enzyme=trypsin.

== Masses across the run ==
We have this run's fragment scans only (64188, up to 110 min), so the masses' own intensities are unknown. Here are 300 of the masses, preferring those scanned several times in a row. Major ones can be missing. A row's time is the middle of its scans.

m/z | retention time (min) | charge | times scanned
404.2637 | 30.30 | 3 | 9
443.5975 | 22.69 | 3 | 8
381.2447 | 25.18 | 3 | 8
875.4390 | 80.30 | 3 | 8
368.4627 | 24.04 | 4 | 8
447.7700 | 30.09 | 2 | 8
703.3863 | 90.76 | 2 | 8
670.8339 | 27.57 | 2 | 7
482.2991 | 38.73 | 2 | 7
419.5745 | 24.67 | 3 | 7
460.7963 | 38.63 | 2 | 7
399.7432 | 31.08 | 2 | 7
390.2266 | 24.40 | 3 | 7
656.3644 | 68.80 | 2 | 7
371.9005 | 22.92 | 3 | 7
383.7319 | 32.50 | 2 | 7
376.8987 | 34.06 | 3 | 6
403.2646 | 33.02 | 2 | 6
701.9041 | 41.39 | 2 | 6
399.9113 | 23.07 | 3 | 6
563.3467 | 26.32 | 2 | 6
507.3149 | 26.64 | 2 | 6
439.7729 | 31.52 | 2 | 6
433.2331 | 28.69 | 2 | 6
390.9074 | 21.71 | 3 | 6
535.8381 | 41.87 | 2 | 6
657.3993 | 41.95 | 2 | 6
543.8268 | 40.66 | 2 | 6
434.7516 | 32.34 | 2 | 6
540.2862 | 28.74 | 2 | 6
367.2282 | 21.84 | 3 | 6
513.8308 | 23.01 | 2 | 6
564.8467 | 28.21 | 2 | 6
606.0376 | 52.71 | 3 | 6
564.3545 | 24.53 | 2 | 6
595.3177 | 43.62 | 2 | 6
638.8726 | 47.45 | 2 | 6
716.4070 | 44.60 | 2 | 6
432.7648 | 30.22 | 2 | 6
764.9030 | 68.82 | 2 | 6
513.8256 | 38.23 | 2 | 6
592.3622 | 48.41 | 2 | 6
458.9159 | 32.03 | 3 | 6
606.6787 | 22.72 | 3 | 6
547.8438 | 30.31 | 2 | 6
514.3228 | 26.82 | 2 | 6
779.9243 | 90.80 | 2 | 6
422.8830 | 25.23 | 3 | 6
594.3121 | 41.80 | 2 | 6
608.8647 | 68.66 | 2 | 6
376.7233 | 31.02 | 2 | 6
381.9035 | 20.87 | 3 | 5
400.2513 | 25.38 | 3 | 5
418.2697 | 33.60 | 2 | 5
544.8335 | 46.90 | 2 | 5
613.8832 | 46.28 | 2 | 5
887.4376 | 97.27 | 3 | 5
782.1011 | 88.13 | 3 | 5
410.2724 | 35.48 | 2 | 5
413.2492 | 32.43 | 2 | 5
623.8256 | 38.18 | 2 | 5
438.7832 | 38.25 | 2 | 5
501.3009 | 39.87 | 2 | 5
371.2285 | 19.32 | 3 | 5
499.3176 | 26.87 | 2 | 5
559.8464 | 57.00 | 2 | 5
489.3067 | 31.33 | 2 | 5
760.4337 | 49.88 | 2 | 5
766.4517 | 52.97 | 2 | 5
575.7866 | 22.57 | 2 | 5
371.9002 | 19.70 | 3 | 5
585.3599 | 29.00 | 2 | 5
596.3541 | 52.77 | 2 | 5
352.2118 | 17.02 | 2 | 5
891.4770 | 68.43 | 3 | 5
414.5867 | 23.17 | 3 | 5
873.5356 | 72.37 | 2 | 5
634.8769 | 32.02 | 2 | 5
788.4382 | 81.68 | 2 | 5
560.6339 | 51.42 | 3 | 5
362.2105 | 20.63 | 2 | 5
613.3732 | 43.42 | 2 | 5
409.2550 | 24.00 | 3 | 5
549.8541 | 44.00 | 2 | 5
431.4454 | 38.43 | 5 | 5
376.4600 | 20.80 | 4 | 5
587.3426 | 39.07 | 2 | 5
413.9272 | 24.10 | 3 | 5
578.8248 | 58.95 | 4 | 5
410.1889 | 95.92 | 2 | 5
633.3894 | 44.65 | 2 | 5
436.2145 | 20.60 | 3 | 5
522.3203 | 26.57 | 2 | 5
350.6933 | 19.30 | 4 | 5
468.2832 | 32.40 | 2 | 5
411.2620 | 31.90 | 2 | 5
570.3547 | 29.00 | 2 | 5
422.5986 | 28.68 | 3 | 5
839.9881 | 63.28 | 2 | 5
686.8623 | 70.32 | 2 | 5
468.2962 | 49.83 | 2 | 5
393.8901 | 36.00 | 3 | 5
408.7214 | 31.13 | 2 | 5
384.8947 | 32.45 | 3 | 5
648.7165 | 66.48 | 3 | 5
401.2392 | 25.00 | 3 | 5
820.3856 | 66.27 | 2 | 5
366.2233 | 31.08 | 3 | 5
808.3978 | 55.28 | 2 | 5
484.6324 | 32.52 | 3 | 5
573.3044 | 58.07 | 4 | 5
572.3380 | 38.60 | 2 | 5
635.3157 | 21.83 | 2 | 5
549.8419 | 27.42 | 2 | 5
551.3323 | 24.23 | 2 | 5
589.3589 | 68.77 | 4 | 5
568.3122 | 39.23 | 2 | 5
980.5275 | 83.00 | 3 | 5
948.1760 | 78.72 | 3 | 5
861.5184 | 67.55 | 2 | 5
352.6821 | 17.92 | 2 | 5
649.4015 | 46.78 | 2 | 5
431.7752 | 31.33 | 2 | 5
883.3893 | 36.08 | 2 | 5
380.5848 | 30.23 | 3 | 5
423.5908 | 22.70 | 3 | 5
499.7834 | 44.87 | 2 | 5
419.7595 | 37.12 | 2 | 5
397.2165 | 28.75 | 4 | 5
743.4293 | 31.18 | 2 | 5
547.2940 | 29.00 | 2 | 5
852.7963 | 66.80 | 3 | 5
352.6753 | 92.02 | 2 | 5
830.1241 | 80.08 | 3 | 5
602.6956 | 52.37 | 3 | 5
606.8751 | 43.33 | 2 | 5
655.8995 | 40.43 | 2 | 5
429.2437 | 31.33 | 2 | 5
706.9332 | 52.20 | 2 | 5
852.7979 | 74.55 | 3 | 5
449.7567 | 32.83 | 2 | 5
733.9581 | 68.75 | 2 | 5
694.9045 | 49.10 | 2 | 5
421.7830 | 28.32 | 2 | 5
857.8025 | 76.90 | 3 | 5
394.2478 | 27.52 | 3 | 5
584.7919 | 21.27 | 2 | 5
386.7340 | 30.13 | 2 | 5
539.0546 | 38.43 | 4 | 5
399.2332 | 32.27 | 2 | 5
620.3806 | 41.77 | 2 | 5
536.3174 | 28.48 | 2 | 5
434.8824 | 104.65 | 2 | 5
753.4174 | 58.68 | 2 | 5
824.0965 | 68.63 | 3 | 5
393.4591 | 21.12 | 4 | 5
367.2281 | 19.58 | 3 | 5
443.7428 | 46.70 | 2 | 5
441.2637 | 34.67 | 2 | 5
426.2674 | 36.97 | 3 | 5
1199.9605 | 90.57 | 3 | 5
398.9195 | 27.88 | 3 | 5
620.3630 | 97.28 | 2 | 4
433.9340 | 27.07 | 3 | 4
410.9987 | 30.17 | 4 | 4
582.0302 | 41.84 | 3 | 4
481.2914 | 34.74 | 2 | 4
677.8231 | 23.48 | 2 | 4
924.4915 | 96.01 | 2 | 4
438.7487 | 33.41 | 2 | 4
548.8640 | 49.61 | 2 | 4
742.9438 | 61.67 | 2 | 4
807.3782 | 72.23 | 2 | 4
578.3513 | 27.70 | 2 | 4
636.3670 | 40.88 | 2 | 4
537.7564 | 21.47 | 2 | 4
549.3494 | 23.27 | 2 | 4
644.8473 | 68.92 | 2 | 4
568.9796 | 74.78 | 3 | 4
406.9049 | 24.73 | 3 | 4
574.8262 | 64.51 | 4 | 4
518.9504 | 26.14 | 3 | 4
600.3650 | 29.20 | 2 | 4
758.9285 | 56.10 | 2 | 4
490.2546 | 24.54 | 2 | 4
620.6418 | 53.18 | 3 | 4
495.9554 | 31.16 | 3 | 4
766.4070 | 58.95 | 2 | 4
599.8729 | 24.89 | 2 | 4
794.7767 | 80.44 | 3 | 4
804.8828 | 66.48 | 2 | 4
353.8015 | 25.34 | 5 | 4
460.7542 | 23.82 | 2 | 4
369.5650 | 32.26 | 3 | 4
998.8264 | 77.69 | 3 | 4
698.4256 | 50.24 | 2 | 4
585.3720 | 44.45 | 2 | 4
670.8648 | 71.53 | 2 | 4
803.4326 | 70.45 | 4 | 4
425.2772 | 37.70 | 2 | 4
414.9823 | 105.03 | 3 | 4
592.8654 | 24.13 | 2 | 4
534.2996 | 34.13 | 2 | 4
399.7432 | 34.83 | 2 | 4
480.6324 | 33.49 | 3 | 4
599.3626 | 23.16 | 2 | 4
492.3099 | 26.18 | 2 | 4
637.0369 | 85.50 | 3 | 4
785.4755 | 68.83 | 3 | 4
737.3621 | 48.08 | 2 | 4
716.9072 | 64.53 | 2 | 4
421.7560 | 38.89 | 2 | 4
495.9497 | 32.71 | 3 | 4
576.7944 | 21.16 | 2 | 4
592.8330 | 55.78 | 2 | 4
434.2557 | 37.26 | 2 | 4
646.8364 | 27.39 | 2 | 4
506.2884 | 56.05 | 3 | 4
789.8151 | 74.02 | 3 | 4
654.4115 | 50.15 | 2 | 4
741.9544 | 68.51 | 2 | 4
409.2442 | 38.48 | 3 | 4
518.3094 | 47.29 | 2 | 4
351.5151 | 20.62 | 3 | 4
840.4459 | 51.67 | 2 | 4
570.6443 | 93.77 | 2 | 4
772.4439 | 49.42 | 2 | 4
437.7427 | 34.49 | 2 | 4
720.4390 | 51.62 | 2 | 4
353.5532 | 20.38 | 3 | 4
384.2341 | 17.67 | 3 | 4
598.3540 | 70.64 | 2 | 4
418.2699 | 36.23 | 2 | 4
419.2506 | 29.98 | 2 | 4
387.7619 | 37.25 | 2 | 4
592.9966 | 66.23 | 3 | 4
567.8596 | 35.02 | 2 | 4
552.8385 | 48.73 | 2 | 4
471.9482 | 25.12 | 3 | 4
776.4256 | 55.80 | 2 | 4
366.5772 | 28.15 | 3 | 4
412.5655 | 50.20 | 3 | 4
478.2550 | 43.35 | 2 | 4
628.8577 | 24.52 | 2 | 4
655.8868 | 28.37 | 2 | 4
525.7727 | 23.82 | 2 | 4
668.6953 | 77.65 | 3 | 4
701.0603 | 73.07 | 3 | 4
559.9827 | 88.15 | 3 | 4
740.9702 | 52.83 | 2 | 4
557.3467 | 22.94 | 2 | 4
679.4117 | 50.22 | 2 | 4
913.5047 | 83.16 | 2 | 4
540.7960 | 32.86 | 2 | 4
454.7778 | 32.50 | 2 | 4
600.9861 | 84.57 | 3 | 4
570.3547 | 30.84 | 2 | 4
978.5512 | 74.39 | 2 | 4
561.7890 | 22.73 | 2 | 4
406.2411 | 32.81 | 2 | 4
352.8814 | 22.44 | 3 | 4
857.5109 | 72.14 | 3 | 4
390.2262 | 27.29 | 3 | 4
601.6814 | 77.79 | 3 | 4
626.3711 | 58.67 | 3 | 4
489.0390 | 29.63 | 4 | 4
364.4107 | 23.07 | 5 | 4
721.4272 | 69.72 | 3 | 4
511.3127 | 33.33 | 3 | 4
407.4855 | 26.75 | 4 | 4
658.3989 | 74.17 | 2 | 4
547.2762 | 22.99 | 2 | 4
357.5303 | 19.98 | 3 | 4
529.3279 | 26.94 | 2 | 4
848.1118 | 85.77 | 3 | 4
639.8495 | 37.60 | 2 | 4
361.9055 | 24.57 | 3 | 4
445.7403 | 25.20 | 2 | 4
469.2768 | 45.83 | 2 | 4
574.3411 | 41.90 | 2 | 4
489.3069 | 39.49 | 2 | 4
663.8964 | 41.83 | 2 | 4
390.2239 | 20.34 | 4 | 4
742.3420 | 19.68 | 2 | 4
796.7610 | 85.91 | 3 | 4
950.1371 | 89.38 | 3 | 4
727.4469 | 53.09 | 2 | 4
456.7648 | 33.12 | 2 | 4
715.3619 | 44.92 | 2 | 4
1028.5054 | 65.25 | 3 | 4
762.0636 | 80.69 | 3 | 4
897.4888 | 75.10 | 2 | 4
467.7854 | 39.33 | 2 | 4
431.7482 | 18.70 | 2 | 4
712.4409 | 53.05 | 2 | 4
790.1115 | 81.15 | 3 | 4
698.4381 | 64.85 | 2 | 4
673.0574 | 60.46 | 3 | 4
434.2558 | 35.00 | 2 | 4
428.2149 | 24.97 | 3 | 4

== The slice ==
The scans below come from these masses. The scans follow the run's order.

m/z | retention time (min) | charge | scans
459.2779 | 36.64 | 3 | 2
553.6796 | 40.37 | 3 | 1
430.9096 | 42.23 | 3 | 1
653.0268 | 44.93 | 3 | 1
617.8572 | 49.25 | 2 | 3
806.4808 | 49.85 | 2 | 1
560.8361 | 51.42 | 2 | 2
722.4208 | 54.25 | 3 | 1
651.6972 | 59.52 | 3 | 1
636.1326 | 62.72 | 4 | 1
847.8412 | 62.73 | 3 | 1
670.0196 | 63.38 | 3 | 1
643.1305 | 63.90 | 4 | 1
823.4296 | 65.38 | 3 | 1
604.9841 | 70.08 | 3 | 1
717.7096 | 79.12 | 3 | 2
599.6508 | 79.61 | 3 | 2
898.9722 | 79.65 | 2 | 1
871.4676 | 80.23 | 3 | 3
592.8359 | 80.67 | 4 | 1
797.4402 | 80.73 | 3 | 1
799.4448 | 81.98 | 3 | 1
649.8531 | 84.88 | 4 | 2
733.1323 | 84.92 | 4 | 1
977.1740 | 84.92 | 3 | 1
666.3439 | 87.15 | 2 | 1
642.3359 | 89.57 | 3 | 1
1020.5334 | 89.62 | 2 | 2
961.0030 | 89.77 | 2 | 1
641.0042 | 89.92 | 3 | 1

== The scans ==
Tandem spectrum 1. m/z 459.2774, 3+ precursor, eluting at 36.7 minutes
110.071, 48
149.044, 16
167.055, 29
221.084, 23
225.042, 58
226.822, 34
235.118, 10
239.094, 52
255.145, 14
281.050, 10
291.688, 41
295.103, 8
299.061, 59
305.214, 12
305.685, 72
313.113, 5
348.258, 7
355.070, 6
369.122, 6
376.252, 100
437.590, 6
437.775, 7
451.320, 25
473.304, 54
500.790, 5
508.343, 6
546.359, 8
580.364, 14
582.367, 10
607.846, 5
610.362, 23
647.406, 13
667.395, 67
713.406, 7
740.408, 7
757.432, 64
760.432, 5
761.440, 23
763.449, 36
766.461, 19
Hits:
1. [+304.2071]-APHVSEK[+304.2071]	very strong
Labelled peaks:
ion	m/z
immonium H	110.071
internal PH	235.118
intact tag	305.214
b3^2	305.685
a1	348.258
b1	376.252
y1	451.320
b2	473.304
y6^2	500.790
y2	580.364
a3	582.367
b3	610.362
y3	667.395
y4	766.461

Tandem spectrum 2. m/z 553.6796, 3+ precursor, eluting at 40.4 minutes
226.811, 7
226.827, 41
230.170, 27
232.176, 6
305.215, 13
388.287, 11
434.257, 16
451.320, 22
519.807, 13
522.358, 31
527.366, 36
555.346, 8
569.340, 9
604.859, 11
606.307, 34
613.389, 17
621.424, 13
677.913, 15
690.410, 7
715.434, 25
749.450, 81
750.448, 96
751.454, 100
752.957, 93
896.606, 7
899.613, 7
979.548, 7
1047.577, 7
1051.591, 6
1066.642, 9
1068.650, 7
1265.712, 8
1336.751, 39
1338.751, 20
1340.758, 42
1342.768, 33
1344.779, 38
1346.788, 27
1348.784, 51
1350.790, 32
Hits:
1. [+304.2071]-EGDK[+304.2071]VAK[+304.2071]	strong
Labelled peaks:
ion	m/z
intact tag	305.215
b1	434.257
y1	451.320
b4^2	519.807
y2	522.358
y4^2	527.366
b5^2	569.340
b6^2	604.859
b3	606.307
y6^2	613.389
y3	621.424

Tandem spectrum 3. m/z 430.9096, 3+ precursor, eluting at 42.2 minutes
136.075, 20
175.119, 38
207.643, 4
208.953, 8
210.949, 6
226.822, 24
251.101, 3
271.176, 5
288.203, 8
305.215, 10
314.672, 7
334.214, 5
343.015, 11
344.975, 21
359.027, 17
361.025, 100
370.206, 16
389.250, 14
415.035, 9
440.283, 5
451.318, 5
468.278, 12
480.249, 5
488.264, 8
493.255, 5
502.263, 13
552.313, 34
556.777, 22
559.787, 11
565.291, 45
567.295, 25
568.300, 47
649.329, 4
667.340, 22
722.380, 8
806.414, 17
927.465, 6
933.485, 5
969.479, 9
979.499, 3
Hits:
1. [+304.2071]-YRDYTLR	very strong
Labelled peaks:
ion	m/z
immonium Y	136.075
y1	175.119
y2-NH3	271.176
y2	288.203
intact tag	305.215
b3^2	370.206
y3	389.250
a1	440.283
b1	468.278
b5-H2O^2	493.255
b5^2	502.263
y4	552.313
y5-H2O	649.329
y5	667.340
b3-NH3	722.380
y6-NH3	806.414

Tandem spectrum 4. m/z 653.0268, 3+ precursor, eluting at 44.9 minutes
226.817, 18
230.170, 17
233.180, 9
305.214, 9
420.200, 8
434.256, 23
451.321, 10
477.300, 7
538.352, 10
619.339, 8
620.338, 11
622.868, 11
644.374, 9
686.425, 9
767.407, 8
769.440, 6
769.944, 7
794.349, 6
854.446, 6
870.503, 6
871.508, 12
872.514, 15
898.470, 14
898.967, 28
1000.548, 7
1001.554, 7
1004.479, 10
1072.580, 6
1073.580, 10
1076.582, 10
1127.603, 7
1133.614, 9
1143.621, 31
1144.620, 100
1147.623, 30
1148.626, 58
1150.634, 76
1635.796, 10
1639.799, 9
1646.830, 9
Hits:
1. [+304.2071]-EK[+304.2071]SPISTGEMNR	strong
Labelled peaks:
ion	m/z
intact tag	305.214
y3	420.200
b1	434.256
b3^2	477.300
b9^2	769.440
b9^2 isotope	769.944
y7	794.349
y9	1004.479

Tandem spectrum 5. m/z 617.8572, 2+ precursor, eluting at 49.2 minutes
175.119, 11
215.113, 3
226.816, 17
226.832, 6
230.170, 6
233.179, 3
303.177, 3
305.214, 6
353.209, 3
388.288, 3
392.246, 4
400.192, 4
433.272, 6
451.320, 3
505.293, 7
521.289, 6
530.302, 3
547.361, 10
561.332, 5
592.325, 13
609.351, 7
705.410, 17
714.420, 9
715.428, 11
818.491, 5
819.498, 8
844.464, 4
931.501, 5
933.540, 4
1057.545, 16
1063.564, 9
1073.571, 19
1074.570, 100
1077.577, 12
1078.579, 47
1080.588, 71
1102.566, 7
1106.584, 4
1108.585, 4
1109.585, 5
Hits:
1. [+304.2071]-SEALLNAGR	very strong
Labelled peaks:
ion	m/z
y1	175.119
y2-NH3	215.113
y3	303.177
intact tag	305.214
b1	392.246
y4-NH3	400.192
b2	521.289
y5	530.302
b3	592.325
b4	705.410
y7	714.420
b5	818.491

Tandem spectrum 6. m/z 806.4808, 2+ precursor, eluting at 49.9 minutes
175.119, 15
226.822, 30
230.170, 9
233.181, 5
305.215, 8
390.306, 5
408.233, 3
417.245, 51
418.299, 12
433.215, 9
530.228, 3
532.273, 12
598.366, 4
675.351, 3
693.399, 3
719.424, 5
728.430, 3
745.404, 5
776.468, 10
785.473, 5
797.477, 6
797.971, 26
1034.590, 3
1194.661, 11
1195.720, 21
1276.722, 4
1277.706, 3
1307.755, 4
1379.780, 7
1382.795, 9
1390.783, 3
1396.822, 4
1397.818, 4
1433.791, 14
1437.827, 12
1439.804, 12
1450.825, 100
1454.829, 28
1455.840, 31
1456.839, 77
Hits:
1. [+304.2071]-ITK[+304.2071]EDIER	strong
Labelled peaks:
ion	m/z
y1	175.119
intact tag	305.215
a1	390.306
y3	417.245
b1	418.299
y4	532.273
b5^2	598.366
b7^2	719.424
prec-H2O^2	797.477
prec-NH3^2	797.971
y7	1194.661
b5	1195.720
b7	1437.827

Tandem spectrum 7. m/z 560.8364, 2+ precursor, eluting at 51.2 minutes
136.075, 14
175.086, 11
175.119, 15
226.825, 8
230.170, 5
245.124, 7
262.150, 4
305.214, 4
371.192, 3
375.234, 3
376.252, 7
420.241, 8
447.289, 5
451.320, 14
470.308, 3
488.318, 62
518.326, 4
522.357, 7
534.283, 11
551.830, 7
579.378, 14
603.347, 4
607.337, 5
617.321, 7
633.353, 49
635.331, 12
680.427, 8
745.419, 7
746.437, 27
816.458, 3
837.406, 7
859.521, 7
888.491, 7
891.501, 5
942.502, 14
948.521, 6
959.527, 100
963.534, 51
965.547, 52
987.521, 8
Hits:
1. [+304.2071]-AAADLISR	very strong
Labelled peaks:
ion	m/z
y1	175.119
y2-NH3	245.124
y2	262.150
intact tag	305.214
internal AADL	371.192
y3	375.234
b1	376.252
b2	447.289
y4-H2O	470.308
y4	488.318
b3	518.326
prec-H2O^2	551.830
y5	603.347
b4	633.353
y7	745.419
b5	746.437
b6	859.521

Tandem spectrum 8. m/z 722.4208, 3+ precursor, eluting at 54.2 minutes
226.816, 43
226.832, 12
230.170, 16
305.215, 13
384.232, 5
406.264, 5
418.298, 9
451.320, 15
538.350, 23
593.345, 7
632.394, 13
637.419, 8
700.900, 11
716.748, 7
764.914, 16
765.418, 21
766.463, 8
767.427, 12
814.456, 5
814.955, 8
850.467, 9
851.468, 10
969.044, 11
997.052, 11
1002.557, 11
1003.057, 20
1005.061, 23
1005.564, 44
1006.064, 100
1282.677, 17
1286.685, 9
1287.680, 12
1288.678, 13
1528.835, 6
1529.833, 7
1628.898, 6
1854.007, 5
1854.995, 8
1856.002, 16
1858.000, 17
Hits:
1. [+304.2071]-LVDRPTVQAN[+0.9840]EVSK[+304.2071]	very weak
2. [+304.2071]-LVDRPTVQ[+0.9840]ANEVSK[+304.2071]	very weak
Labelled peaks (first sequence):
ion	m/z
intact tag	305.215
b1	418.298
y1	451.320
y2	538.350
b3	632.394
y3	637.419
prec-NH3^3	716.748
b11^2	764.914
b11^2 isotope	765.418
y4	766.463
y11^2	767.427
b12^2	814.456
b12^2 isotope	814.955
b11	1528.835
b11 isotope	1529.833

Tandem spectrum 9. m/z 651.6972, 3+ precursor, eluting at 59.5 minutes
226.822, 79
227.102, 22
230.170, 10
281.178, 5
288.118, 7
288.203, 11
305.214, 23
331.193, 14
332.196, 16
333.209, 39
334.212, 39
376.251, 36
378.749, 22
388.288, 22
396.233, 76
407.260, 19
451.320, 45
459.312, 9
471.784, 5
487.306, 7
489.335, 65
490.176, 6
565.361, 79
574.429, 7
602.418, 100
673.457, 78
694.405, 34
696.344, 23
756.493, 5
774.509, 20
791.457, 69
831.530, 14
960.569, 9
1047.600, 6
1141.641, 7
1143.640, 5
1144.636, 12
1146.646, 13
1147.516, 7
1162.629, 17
Hits:
1. [+304.2071]-ALLATGESDPENK[+304.2071]	very strong
Labelled peaks:
ion	m/z
internal PE	227.102
internal TGE	288.118
intact tag	305.214
b1	376.251
y4^2	396.233
y1	451.320
b2	489.335
y2	565.361
a3	574.429
b3	602.418
b4	673.457
y3	694.405
b5-H2O	756.493
b5	774.509
y4	791.457
b6	831.530
b7	960.569
b8	1047.600
b9	1162.629

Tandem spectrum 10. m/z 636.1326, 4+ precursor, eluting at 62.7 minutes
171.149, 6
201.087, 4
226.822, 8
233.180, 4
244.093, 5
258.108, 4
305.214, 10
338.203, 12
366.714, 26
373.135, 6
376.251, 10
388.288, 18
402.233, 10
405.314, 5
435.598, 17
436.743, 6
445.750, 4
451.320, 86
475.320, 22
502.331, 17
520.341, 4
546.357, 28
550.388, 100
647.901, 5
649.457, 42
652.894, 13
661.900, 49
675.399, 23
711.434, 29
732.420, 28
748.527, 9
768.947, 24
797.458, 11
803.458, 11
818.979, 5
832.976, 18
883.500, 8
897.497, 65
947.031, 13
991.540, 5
Hits:
1. [+304.2071]-AVAEGASK[+304.2071]VDGAEVVVK[+304.2071]	very strong
Labelled peaks:
ion	m/z
internal AE	201.087
internal DGA	244.093
internal AEG	258.108
intact tag	305.214
internal DGAE	373.135
b1	376.251
y1	451.320
b2	475.320
internal SK[+304.2071]-H2O	502.331
internal SK[+304.2071]	520.341
b3	546.357
y2	550.388
y3	649.457
b8-H2O^2	652.894
b8^2	661.900
b4	675.399
b9^2	711.434
b5	732.420
y4	748.527
b10^2	768.947
b11^2	797.458
b6	803.458
b12^2	832.976
b13^2	897.497
b14^2	947.031

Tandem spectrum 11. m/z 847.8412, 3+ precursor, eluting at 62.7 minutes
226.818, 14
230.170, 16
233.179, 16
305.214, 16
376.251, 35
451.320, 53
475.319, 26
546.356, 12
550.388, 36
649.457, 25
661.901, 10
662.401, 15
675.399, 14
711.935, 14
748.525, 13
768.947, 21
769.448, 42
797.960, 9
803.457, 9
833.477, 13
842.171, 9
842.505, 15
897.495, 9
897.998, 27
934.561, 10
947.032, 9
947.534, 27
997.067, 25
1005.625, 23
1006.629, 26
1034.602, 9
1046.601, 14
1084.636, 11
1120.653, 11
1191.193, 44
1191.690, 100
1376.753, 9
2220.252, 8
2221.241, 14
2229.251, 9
Same neutral mass as scan 10, in a different charge state and at about the same time. Recurring here: scan 10's b8^2, b10^2, b13^2, b14^2, y1, y2, y3 and y4.
Hits:
1. [+304.2071]-AVAEGASK[+304.2071]VDGAEVVVK[+304.2071]	very strong
Labelled peaks:
ion	m/z
intact tag	305.214
b1	376.251
y1	451.320
b2	475.319
b3	546.356
y2	550.388
y3	649.457
b8^2	661.901
b8^2 isotope	662.401
b4	675.399
y4	748.525
b10^2	768.947
b6	803.457
prec-NH3^3	842.171
prec-NH3^3 isotope	842.505
b13^2	897.495
b14^2	947.032
y7	1005.625
y7 isotope	1006.629
y8	1120.653

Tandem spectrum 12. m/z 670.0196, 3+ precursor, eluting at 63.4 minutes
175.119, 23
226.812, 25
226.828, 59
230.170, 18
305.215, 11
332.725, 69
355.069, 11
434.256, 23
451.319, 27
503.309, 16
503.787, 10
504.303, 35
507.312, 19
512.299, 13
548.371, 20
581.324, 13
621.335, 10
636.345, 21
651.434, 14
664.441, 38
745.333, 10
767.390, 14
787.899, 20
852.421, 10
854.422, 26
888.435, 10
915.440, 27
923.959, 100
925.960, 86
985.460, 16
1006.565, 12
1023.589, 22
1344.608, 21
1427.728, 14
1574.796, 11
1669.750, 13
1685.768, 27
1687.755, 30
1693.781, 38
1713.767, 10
Hits:
1. [+304.2071]-EFGESMPFDGK[+304.2071]R	very strong
Labelled peaks:
ion	m/z
y1	175.119
intact tag	305.215
y3^2	332.725
b1	434.256
y6-NH3^2	503.787
y6^2	512.299
b2	581.324
y8^2	621.335
y3	664.441
b4	767.390
y11^2	787.899
b5	854.422
b6	985.460
y6-NH3	1006.565
y6	1023.589
b9	1344.608
y10	1427.728
y11	1574.796

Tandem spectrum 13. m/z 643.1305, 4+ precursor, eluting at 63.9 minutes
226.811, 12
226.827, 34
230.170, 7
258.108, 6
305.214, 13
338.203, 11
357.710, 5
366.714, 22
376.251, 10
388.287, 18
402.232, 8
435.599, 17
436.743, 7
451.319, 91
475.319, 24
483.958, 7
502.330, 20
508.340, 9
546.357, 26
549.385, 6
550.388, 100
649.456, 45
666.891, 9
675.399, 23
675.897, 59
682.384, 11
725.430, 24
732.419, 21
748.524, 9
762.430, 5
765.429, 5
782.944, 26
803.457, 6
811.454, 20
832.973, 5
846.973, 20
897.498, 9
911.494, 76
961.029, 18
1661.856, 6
Against scan 11, the neutral mass is about 27.99 Da heavier. The peaks in common include that scan's b2, b3, b4, b6, y1, y2, y3 and y4. Moved by the same mass, divided by the ion's charge: scan 11's b8^2 to 675.897, b10^2 to 782.944, b13^2 to 911.494, b14^2 to 961.029.
Hits:
1. [+304.2071]-AVAEGAS[+27.9949]K[+304.2071]VDGAEVVVK[+304.2071]	strong
Labelled peaks:
ion	m/z
internal AEG	258.108
intact tag	305.214
b1	376.251
y1	451.319
b2	475.319
b3	546.357
y2	550.388
y3	649.456
b8-H2O^2	666.891
b4	675.399
b8^2	675.897
b9^2	725.430
b5	732.419
y4	748.524
internal S[+27.9949]K[+304.2071]VD	762.430
b10^2	782.944
b6	803.457
b11^2	811.454
b12^2	846.973
b13^2	911.494
b14^2	961.029

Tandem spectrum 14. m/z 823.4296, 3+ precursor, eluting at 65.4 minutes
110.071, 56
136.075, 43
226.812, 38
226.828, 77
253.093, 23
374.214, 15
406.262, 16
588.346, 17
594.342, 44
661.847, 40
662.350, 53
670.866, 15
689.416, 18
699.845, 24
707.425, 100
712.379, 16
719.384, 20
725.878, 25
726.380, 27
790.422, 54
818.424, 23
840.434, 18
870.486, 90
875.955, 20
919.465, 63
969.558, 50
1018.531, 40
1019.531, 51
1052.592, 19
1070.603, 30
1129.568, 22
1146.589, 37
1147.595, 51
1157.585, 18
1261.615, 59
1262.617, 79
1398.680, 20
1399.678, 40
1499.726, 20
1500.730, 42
Hits:
1. [+304.2071]-TTSLYVTHDQVEAMTLAQR	very strong
Labelled peaks:
ion	m/z
immonium H	110.071
immonium Y	136.075
internal HD	253.093
y3	374.214
b1	406.262
y5	588.346
b3	594.342
b9^2	661.847
b9^2 isotope	662.350
b4-H2O	689.416
y12^2	699.845
b4	707.425
y6	719.384
b10^2	725.878
b10^2 isotope	726.380
y7	790.422
b5	870.486
y8	919.465
b6	969.558
y9	1018.531
y9 isotope	1019.531
b7-H2O	1052.592
b7	1070.603
y10-NH3	1129.568
y10	1146.589
b18^2	1147.595
y11	1261.615
y11 isotope	1262.617
y12	1398.680
y13	1499.726

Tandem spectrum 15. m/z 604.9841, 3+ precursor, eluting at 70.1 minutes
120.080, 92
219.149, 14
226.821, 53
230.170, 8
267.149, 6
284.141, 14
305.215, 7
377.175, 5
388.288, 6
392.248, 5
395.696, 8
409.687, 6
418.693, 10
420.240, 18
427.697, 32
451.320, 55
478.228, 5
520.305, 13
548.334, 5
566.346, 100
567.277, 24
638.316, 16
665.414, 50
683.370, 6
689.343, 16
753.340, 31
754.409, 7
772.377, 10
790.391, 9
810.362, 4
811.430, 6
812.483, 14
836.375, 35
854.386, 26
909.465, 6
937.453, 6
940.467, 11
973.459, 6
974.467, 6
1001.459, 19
Hits:
1. [+304.2071]-DM[+15.9949]ADTFFVDK[+304.2071]	very strong
Labelled peaks:
ion	m/z
immonium F	120.080
intact tag	305.215
a1	392.248
b1	420.240
y1	451.320
y2-H2O	548.334
y2	566.346
b2	567.277
b3	638.316
y3	665.414
b4-CH4SO	689.343
b4	753.340
b5-CH4SO	790.391
y4	812.483
b5-H2O	836.375
b5	854.386
b6-CH4SO	937.453
a6	973.459
a6 isotope	974.467
b6	1001.459

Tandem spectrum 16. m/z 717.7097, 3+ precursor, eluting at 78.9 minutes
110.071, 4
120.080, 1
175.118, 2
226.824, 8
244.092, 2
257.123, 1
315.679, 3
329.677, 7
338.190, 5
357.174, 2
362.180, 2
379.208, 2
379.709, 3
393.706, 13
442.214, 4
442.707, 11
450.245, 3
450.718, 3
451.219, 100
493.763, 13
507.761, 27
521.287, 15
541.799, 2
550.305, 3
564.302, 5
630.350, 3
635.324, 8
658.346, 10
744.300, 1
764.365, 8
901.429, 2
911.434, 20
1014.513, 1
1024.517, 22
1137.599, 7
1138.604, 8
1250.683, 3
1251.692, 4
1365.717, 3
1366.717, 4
Hits:
1. [+304.2071]-TDHQDLIIFENAAFGR	very strong
Labelled peaks:
ion	m/z
immonium H	110.071
immonium F	120.080
y1	175.118
internal QD	244.092
internal NAA	257.123
b3^2	329.677
internal QDL	357.174
y3-NH3	362.180
y3	379.208
b4^2	393.706
b5-H2O^2	442.214
b5-NH3^2	442.707
y4	450.245
b5^2	451.219
b6^2	507.761
b2	521.287
b7^2	564.302
a3	630.350
y6	635.324
b3	658.346
y7	764.365
b5	901.429
y8	911.434
b6	1014.513
y9	1024.517
y10	1137.599
y10 isotope	1138.604
y11	1250.683
y11 isotope	1251.692
y12	1365.717
y12 isotope	1366.717

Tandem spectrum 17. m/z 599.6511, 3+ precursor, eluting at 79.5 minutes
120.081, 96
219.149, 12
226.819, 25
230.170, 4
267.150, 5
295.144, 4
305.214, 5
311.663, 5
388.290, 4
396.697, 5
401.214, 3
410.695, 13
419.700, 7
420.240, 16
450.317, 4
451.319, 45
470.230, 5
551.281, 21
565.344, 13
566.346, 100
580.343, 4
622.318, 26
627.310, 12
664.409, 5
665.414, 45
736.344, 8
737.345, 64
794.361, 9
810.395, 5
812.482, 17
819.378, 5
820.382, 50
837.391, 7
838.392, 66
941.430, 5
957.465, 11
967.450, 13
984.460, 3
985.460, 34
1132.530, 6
Against scan 15, the neutral mass is about 16.00 Da lighter. Shared peaks include scan 15's b1, y1, y2, y3 and y4. Shifted by that mass: scan 15's b2 to 551.281, b3 to 622.318, b4 to 737.345, b5 to 838.392, b6 to 985.460.
Hits:
1. [+304.2071]-DMADTFFVDK[+304.2071]	very strong
Labelled peaks:
ion	m/z
immonium F	120.081
internal FF-CO	267.150
internal FF	295.144
intact tag	305.214
b1	420.240
y1	451.319
b2	551.281
y2	566.346
b3	622.318
y3	665.414
b4	737.345
a5	810.395
y4	812.482
b5-H2O	820.382
b5	838.392
a6	957.465
b6-H2O	967.450
b6	985.460
b7	1132.530

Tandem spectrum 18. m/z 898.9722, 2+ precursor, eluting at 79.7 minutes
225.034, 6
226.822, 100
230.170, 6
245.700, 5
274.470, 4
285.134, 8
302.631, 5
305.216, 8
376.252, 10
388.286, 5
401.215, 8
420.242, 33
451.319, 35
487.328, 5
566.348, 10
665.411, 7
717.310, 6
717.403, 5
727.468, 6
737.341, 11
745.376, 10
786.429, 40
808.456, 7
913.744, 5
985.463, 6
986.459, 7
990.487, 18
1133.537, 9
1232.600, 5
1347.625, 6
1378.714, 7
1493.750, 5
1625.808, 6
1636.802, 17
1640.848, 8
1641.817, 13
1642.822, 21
The same neutral mass as scan 17, at another charge and at about the same time. Recurring here: scan 17's b1, b4, b6, y1, y2 and y3.
Hits:
1. [+304.2071]-DMADTFFVDK[+304.2071]	very strong
Labelled peaks:
ion	m/z
intact tag	305.216
b1	420.242
y1	451.319
y2	566.348
y3	665.411
b4	737.341
b6	985.463
b6 isotope	986.459

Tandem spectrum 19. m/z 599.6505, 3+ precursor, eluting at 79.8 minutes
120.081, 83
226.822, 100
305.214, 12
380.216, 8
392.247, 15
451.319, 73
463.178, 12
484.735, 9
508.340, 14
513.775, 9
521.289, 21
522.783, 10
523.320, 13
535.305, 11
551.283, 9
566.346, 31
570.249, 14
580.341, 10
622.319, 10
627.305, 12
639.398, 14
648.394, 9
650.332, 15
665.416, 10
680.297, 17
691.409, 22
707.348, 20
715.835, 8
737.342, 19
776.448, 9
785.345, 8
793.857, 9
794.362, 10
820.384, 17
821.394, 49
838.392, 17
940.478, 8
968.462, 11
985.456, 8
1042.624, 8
The same neutral mass as scan 18, in a different charge state and at about the same time. Recurring here: that scan's b4, b6, y1, y2 and y3.
Hits:
1. [+304.2071]-DMADTFFVDK[+304.2071]	very strong
Labelled peaks:
ion	m/z
immonium F	120.081
intact tag	305.214
a1	392.247
y1	451.319
b2	551.283
y2	566.346
b3	622.319
y3-NH3	648.394
y3	665.416
b4	737.342
b5-H2O	820.384
b5	838.392
b6	985.456

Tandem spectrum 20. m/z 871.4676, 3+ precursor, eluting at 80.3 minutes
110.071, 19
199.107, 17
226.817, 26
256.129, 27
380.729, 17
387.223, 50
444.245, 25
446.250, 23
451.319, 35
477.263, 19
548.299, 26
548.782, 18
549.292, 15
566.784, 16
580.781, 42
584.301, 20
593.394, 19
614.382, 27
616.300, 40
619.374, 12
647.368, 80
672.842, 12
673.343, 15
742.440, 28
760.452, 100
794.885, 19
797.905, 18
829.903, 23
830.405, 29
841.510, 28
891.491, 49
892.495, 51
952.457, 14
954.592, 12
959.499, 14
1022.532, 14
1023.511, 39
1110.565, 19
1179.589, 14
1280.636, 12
Hits:
1. [+304.2071]-M[+15.9949]EELEAHAIENAIVQYK[+304.2071]	very strong
Labelled peaks:
ion	m/z
immonium H	110.071
y1	451.319
b7^2	580.781
y2	614.382
b8^2	616.300
b9^2	672.842
b9^2 isotope	673.343
y3	742.440
b12^2	829.903
b12^2 isotope	830.405
y4	841.510
b5	952.457
y5	954.592
b6-CH4SO	959.499
Another precursor seems to contribute: [+304.2071]-GDAVIMMSSTGPTGI, 2+, precursor 870.95. Ions: y4 387.223, y5 444.245, b2 477.263, b3 548.299, b4 647.368, b5 760.452, b6 891.491, b7 1022.532

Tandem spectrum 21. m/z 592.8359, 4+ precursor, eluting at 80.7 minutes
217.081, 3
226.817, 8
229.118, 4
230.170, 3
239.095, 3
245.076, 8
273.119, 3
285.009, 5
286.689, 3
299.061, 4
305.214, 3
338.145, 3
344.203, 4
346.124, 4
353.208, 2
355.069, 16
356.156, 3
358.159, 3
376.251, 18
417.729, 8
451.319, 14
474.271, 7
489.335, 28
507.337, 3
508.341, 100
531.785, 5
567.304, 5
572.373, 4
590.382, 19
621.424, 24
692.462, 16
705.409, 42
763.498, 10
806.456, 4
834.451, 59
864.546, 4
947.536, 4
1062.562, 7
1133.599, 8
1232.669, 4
Hits:
1. [+304.2071]-AITDELDAVGNTTAAIGK[+304.2071]	very strong
Labelled peaks:
ion	m/z
internal TD	217.081
internal LD	229.118
internal DE	245.076
internal GNT	273.119
intact tag	305.214
internal TDE	346.124
internal DEL	358.159
b1	376.251
y1	451.319
b2	489.335
y2	508.341
b3-H2O	572.373
b3	590.382
y3	621.424
y4	692.462
b4	705.409
y5	763.498
a5	806.456
b5	834.451
y6	864.546
b6	947.536
b7	1062.562
b8	1133.599
b9	1232.669

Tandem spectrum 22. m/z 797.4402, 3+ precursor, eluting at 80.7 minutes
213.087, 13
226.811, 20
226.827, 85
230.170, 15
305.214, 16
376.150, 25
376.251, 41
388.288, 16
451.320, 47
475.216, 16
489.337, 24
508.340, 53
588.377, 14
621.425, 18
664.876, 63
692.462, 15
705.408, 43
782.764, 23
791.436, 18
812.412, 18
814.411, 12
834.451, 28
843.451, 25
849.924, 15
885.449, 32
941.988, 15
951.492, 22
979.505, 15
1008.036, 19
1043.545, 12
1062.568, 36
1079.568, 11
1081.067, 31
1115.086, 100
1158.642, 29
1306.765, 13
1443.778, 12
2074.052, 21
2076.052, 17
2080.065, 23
Hits: unidentified

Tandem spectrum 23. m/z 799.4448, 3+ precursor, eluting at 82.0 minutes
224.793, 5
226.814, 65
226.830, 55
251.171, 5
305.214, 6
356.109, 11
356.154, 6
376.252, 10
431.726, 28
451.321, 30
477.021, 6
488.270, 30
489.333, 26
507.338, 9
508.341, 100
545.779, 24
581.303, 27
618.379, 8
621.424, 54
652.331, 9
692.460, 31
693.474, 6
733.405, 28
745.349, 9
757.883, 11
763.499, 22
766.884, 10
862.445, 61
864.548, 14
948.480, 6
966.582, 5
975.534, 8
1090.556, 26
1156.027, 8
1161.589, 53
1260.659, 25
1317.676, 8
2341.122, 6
Relative to scan 21, this peptide measures about 28.00 Da heavier. Shared peaks include that scan's b1, b2, y1, y2, y3, y4, y5 and y6. Shifted by that mass: that scan's b3 to 618.379, b4 to 733.405, b5 to 862.445, b6 to 975.534, b7 to 1090.556.
Hits:
1. [+304.2071]-AIT[+27.9949]DELDAVGNTTAAIGK[+304.2071]	strong
Labelled peaks:
ion	m/z
intact tag	305.214
b1	376.252
y1	451.321
b2	489.333
y2	508.341
b3	618.379
y3	621.424
y4	692.460
b4	733.405
y5	763.499
b5	862.445
y6	864.548
b6	975.534
b7	1090.556
b8	1161.589
b9	1260.659
b10	1317.676

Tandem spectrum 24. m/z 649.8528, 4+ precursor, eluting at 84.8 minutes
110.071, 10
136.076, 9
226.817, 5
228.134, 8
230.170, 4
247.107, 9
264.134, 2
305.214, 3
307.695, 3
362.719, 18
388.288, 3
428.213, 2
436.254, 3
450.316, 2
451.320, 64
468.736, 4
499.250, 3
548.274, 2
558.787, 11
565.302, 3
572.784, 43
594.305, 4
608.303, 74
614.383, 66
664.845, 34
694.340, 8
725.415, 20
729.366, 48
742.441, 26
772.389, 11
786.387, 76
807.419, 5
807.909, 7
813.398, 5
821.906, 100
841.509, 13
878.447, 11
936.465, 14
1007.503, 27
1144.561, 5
Compared with scan 20, this peptide measures about 16.00 Da lighter. The peaks in common include that scan's y1, y2, y3 and y4. Moved by the same mass, divided by the ion's charge: scan 20's b5 to 936.465, b7^2 to 572.784, b8^2 to 608.303, b9^2 to 664.845, b12^2 to 821.906.
Hits:
1. [+304.2071]-MEELEAHAIENAIVQYK[+304.2071]	very strong
Labelled peaks:
ion	m/z
immonium H	110.071
immonium Y	136.076
internal VQ	228.134
intact tag	305.214
y2^2	307.695
internal AIEN	428.213
b1	436.254
y1	451.320
b2	565.302
b7^2	572.784
b8^2	608.303
y2	614.383
b9^2	664.845
b3	694.340
y3-NH3	725.415
b10^2	729.366
y3	742.441
b11^2	786.387
b4	807.419
b12-NH3^2	813.398
b12^2	821.906
y4	841.509
b13^2	878.447
b5	936.465
b6	1007.503
b7	1144.561

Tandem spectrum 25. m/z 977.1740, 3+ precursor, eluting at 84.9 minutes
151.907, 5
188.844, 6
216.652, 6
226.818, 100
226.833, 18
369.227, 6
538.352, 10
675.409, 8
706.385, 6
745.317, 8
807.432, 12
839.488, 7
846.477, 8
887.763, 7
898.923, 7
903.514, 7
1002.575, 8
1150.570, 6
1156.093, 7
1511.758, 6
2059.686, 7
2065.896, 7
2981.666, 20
Hits:
1. [+304.2071]-NTWTVDEVDFSTDLVDLHSK[+304.2071]	strong
Labelled peaks:
ion	m/z
y2	538.352
y3	675.409
b3	706.385
b4	807.432
y5	903.514
y6	1002.575
b7	1150.570

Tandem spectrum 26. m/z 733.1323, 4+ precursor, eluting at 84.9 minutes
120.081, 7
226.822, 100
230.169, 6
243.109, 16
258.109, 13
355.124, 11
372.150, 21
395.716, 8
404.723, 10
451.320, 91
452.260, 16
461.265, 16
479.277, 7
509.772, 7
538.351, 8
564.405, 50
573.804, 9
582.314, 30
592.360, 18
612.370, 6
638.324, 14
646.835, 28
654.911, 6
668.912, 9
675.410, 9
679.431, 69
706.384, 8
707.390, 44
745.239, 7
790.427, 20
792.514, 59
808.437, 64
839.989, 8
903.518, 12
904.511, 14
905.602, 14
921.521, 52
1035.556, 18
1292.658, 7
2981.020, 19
The same neutral mass as scan 25, in a different charge state and at about the same time. The peaks in common include scan 25's b3, y2, y3 and y5.
Hits:
1. [+304.2071]-NTWTVDEVDFSTDLVDLHSK[+304.2071]	strong
Labelled peaks:
ion	m/z
immonium F	120.081
y1	451.320
y5^2	452.260
y2	538.351
y3	675.410
b3	706.384
y5	903.518
Another precursor seems to contribute: [+304.2071]-SSLDTLNQEILDIK[+304.2071], 3+, precursor 733.09. Ions: b2 479.277, y2 564.405, b3 592.360, y3 679.431, b4 707.390, y4 792.514, b5 808.437, y5 905.602, b6 921.521, b7 1035.556, b9 1292.658

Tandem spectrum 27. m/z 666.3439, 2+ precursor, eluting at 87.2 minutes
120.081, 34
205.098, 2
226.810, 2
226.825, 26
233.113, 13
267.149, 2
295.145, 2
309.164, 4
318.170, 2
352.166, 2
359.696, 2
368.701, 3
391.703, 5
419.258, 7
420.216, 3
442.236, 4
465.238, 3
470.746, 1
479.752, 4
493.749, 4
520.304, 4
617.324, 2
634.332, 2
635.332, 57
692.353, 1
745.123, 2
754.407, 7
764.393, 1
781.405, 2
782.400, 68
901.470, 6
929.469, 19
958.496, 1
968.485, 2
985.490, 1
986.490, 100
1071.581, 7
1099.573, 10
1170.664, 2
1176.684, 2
Hits:
1. [+304.2071]-NTDFFGLVD	very strong
Labelled peaks:
ion	m/z
immonium F	120.081
internal FG	205.098
y2	233.113
internal FF-CO	267.149
internal FF	295.145
internal FFG	352.166
b1	419.258
b2	520.304
b3-H2O	617.324
b3	635.332
a4	754.407
b4-H2O	764.393
b4	782.400
a5	901.470
b5	929.469
a6	958.496
b6-H2O	968.485
b6	986.490
a7	1071.581
b7	1099.573

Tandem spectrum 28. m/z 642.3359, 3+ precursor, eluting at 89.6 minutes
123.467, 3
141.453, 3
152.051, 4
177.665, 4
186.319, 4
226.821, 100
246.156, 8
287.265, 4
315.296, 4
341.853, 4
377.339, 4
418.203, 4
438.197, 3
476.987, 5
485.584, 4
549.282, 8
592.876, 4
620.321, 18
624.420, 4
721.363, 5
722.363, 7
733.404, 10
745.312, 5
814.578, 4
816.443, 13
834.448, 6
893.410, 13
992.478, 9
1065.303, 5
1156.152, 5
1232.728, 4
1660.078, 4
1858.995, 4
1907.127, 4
Hits:
1. [+304.2071]-EDALTVVGDW[+3.9949]LGDAR	strong
Labelled peaks:
ion	m/z
y2	246.156
y4	418.203
b2	549.282
b3	620.321
y6	721.363
b4	733.404
b5-H2O	816.443
b5	834.448
y8	893.410
y9	992.478

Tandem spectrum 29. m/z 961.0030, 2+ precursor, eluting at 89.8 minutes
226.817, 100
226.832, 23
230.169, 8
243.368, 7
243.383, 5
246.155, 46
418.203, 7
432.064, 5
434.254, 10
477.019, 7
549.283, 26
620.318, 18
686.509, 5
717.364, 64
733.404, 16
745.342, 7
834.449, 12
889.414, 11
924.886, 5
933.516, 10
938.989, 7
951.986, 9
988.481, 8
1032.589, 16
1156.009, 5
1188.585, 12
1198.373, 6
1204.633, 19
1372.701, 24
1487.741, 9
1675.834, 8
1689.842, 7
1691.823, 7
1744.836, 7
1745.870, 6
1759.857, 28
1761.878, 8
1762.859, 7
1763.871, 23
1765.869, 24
Compared with scan 28, this peptide measures about 3.99 Da lighter. Recurring here: scan 28's b2, b3, b4, b5, y2 and y4. Shifted by that mass: scan 28's y6 to 717.364, y8 to 889.414, y9 to 988.481.
Hits:
1. [+304.2071]-EDALTVVGDWLGDAR	very strong
Labelled peaks:
ion	m/z
y2	246.155
y4	418.203
b1	434.254
b2	549.283
b3	620.318
y6	717.364
b4	733.404
b5	834.449
y8	889.414
b6	933.516
prec-H2O^2	951.986
y9	988.481
b7	1032.589
y11	1188.585
b9	1204.633
y14	1487.741
b13	1675.834

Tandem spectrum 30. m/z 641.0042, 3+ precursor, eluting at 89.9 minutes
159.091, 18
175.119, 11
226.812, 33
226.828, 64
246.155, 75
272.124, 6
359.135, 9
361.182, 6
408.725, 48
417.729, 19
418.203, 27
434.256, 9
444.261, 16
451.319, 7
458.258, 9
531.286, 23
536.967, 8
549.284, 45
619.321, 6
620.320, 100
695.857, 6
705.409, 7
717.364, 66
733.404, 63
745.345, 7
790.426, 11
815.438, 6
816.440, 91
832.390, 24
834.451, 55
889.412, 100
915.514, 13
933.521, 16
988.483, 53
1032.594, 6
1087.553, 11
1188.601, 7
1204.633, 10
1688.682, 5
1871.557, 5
Same neutral mass as scan 29, in a different charge state and at about the same time. The peaks in common include scan 29's b7, b9, y2, y4, y6, y8, y9 and y11.
Hits:
1. [+304.2071]-EDALTVVGDWLGDAR	very strong
Labelled peaks:
ion	m/z
immonium W	159.091
y1	175.119
y2	246.155
internal VGD	272.124
internal GDW	359.135
y3	361.182
y4	418.203
b1	434.256
y5	531.286
b2	549.284
b3	620.320
a4	705.409
y6	717.364
b4	733.404
b5-H2O	816.440
y7	832.390
b5	834.451
y8	889.412
b6-H2O	915.514
b6	933.521
y9	988.483
b7	1032.594
y10	1087.553
y11	1188.601
b9	1204.633

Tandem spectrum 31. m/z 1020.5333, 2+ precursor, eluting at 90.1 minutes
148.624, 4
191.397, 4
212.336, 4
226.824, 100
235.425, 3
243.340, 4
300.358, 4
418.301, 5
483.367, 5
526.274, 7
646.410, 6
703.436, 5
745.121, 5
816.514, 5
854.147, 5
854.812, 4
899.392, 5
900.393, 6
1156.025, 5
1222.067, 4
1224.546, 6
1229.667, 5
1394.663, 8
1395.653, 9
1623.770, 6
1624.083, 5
Hits:
1. [+304.2071]-LLN[+0.9840]GIPIDEEDFFGR	strong
Labelled peaks:
ion	m/z
b1	418.301
y4	526.274
b3	646.410
b4	703.436
b5	816.514
y7	899.392
y10	1224.546
y12	1394.663

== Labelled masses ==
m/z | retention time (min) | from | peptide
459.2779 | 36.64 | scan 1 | [+304.2071]-APHVSEK[+304.2071]
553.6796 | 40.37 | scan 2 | [+304.2071]-EGDK[+304.2071]VAK[+304.2071]
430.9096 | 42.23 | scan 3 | [+304.2071]-YRDYTLR
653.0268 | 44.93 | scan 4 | [+304.2071]-EK[+304.2071]SPISTGEMNR
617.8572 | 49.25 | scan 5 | [+304.2071]-SEALLNAGR
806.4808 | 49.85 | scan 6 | [+304.2071]-ITK[+304.2071]EDIER
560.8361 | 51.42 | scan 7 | [+304.2071]-AAADLISR
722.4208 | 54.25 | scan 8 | [+304.2071]-LVDRPTVQAN[+0.9840]EVSK[+304.2071] (only a guess)
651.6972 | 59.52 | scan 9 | [+304.2071]-ALLATGESDPENK[+304.2071]
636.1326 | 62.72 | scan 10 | [+304.2071]-AVAEGASK[+304.2071]VDGAEVVVK[+304.2071]
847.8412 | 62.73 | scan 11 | [+304.2071]-AVAEGASK[+304.2071]VDGAEVVVK[+304.2071]
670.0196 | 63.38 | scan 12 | [+304.2071]-EFGESMPFDGK[+304.2071]R
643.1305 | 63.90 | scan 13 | [+304.2071]-AVAEGAS[+27.9949]K[+304.2071]VDGAEVVVK[+304.2071]
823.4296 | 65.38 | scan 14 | [+304.2071]-TTSLYVTHDQVEAMTLAQR
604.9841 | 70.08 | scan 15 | [+304.2071]-DM[+15.9949]ADTFFVDK[+304.2071]
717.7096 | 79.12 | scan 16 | [+304.2071]-TDHQDLIIFENAAFGR
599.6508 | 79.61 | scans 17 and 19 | [+304.2071]-DMADTFFVDK[+304.2071]
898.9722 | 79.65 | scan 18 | [+304.2071]-DMADTFFVDK[+304.2071]
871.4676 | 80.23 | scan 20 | [+304.2071]-M[+15.9949]EELEAHAIENAIVQYK[+304.2071]
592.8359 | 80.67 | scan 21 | [+304.2071]-AITDELDAVGNTTAAIGK[+304.2071]
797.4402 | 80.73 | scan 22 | not assigned
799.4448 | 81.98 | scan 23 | [+304.2071]-AIT[+27.9949]DELDAVGNTTAAIGK[+304.2071]
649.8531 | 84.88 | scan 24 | [+304.2071]-MEELEAHAIENAIVQYK[+304.2071]
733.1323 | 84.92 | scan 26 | [+304.2071]-NTWTVDEVDFSTDLVDLHSK[+304.2071]
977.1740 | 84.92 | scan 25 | [+304.2071]-NTWTVDEVDFSTDLVDLHSK[+304.2071]
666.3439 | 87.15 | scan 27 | [+304.2071]-NTDFFGLVD
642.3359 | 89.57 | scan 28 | [+304.2071]-EDALTVVGDW[+3.9949]LGDAR
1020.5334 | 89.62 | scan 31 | [+304.2071]-LLN[+0.9840]GIPIDEEDFFGR
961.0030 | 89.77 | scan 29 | [+304.2071]-EDALTVVGDWLGDAR
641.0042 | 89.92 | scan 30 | [+304.2071]-EDALTVVGDWLGDAR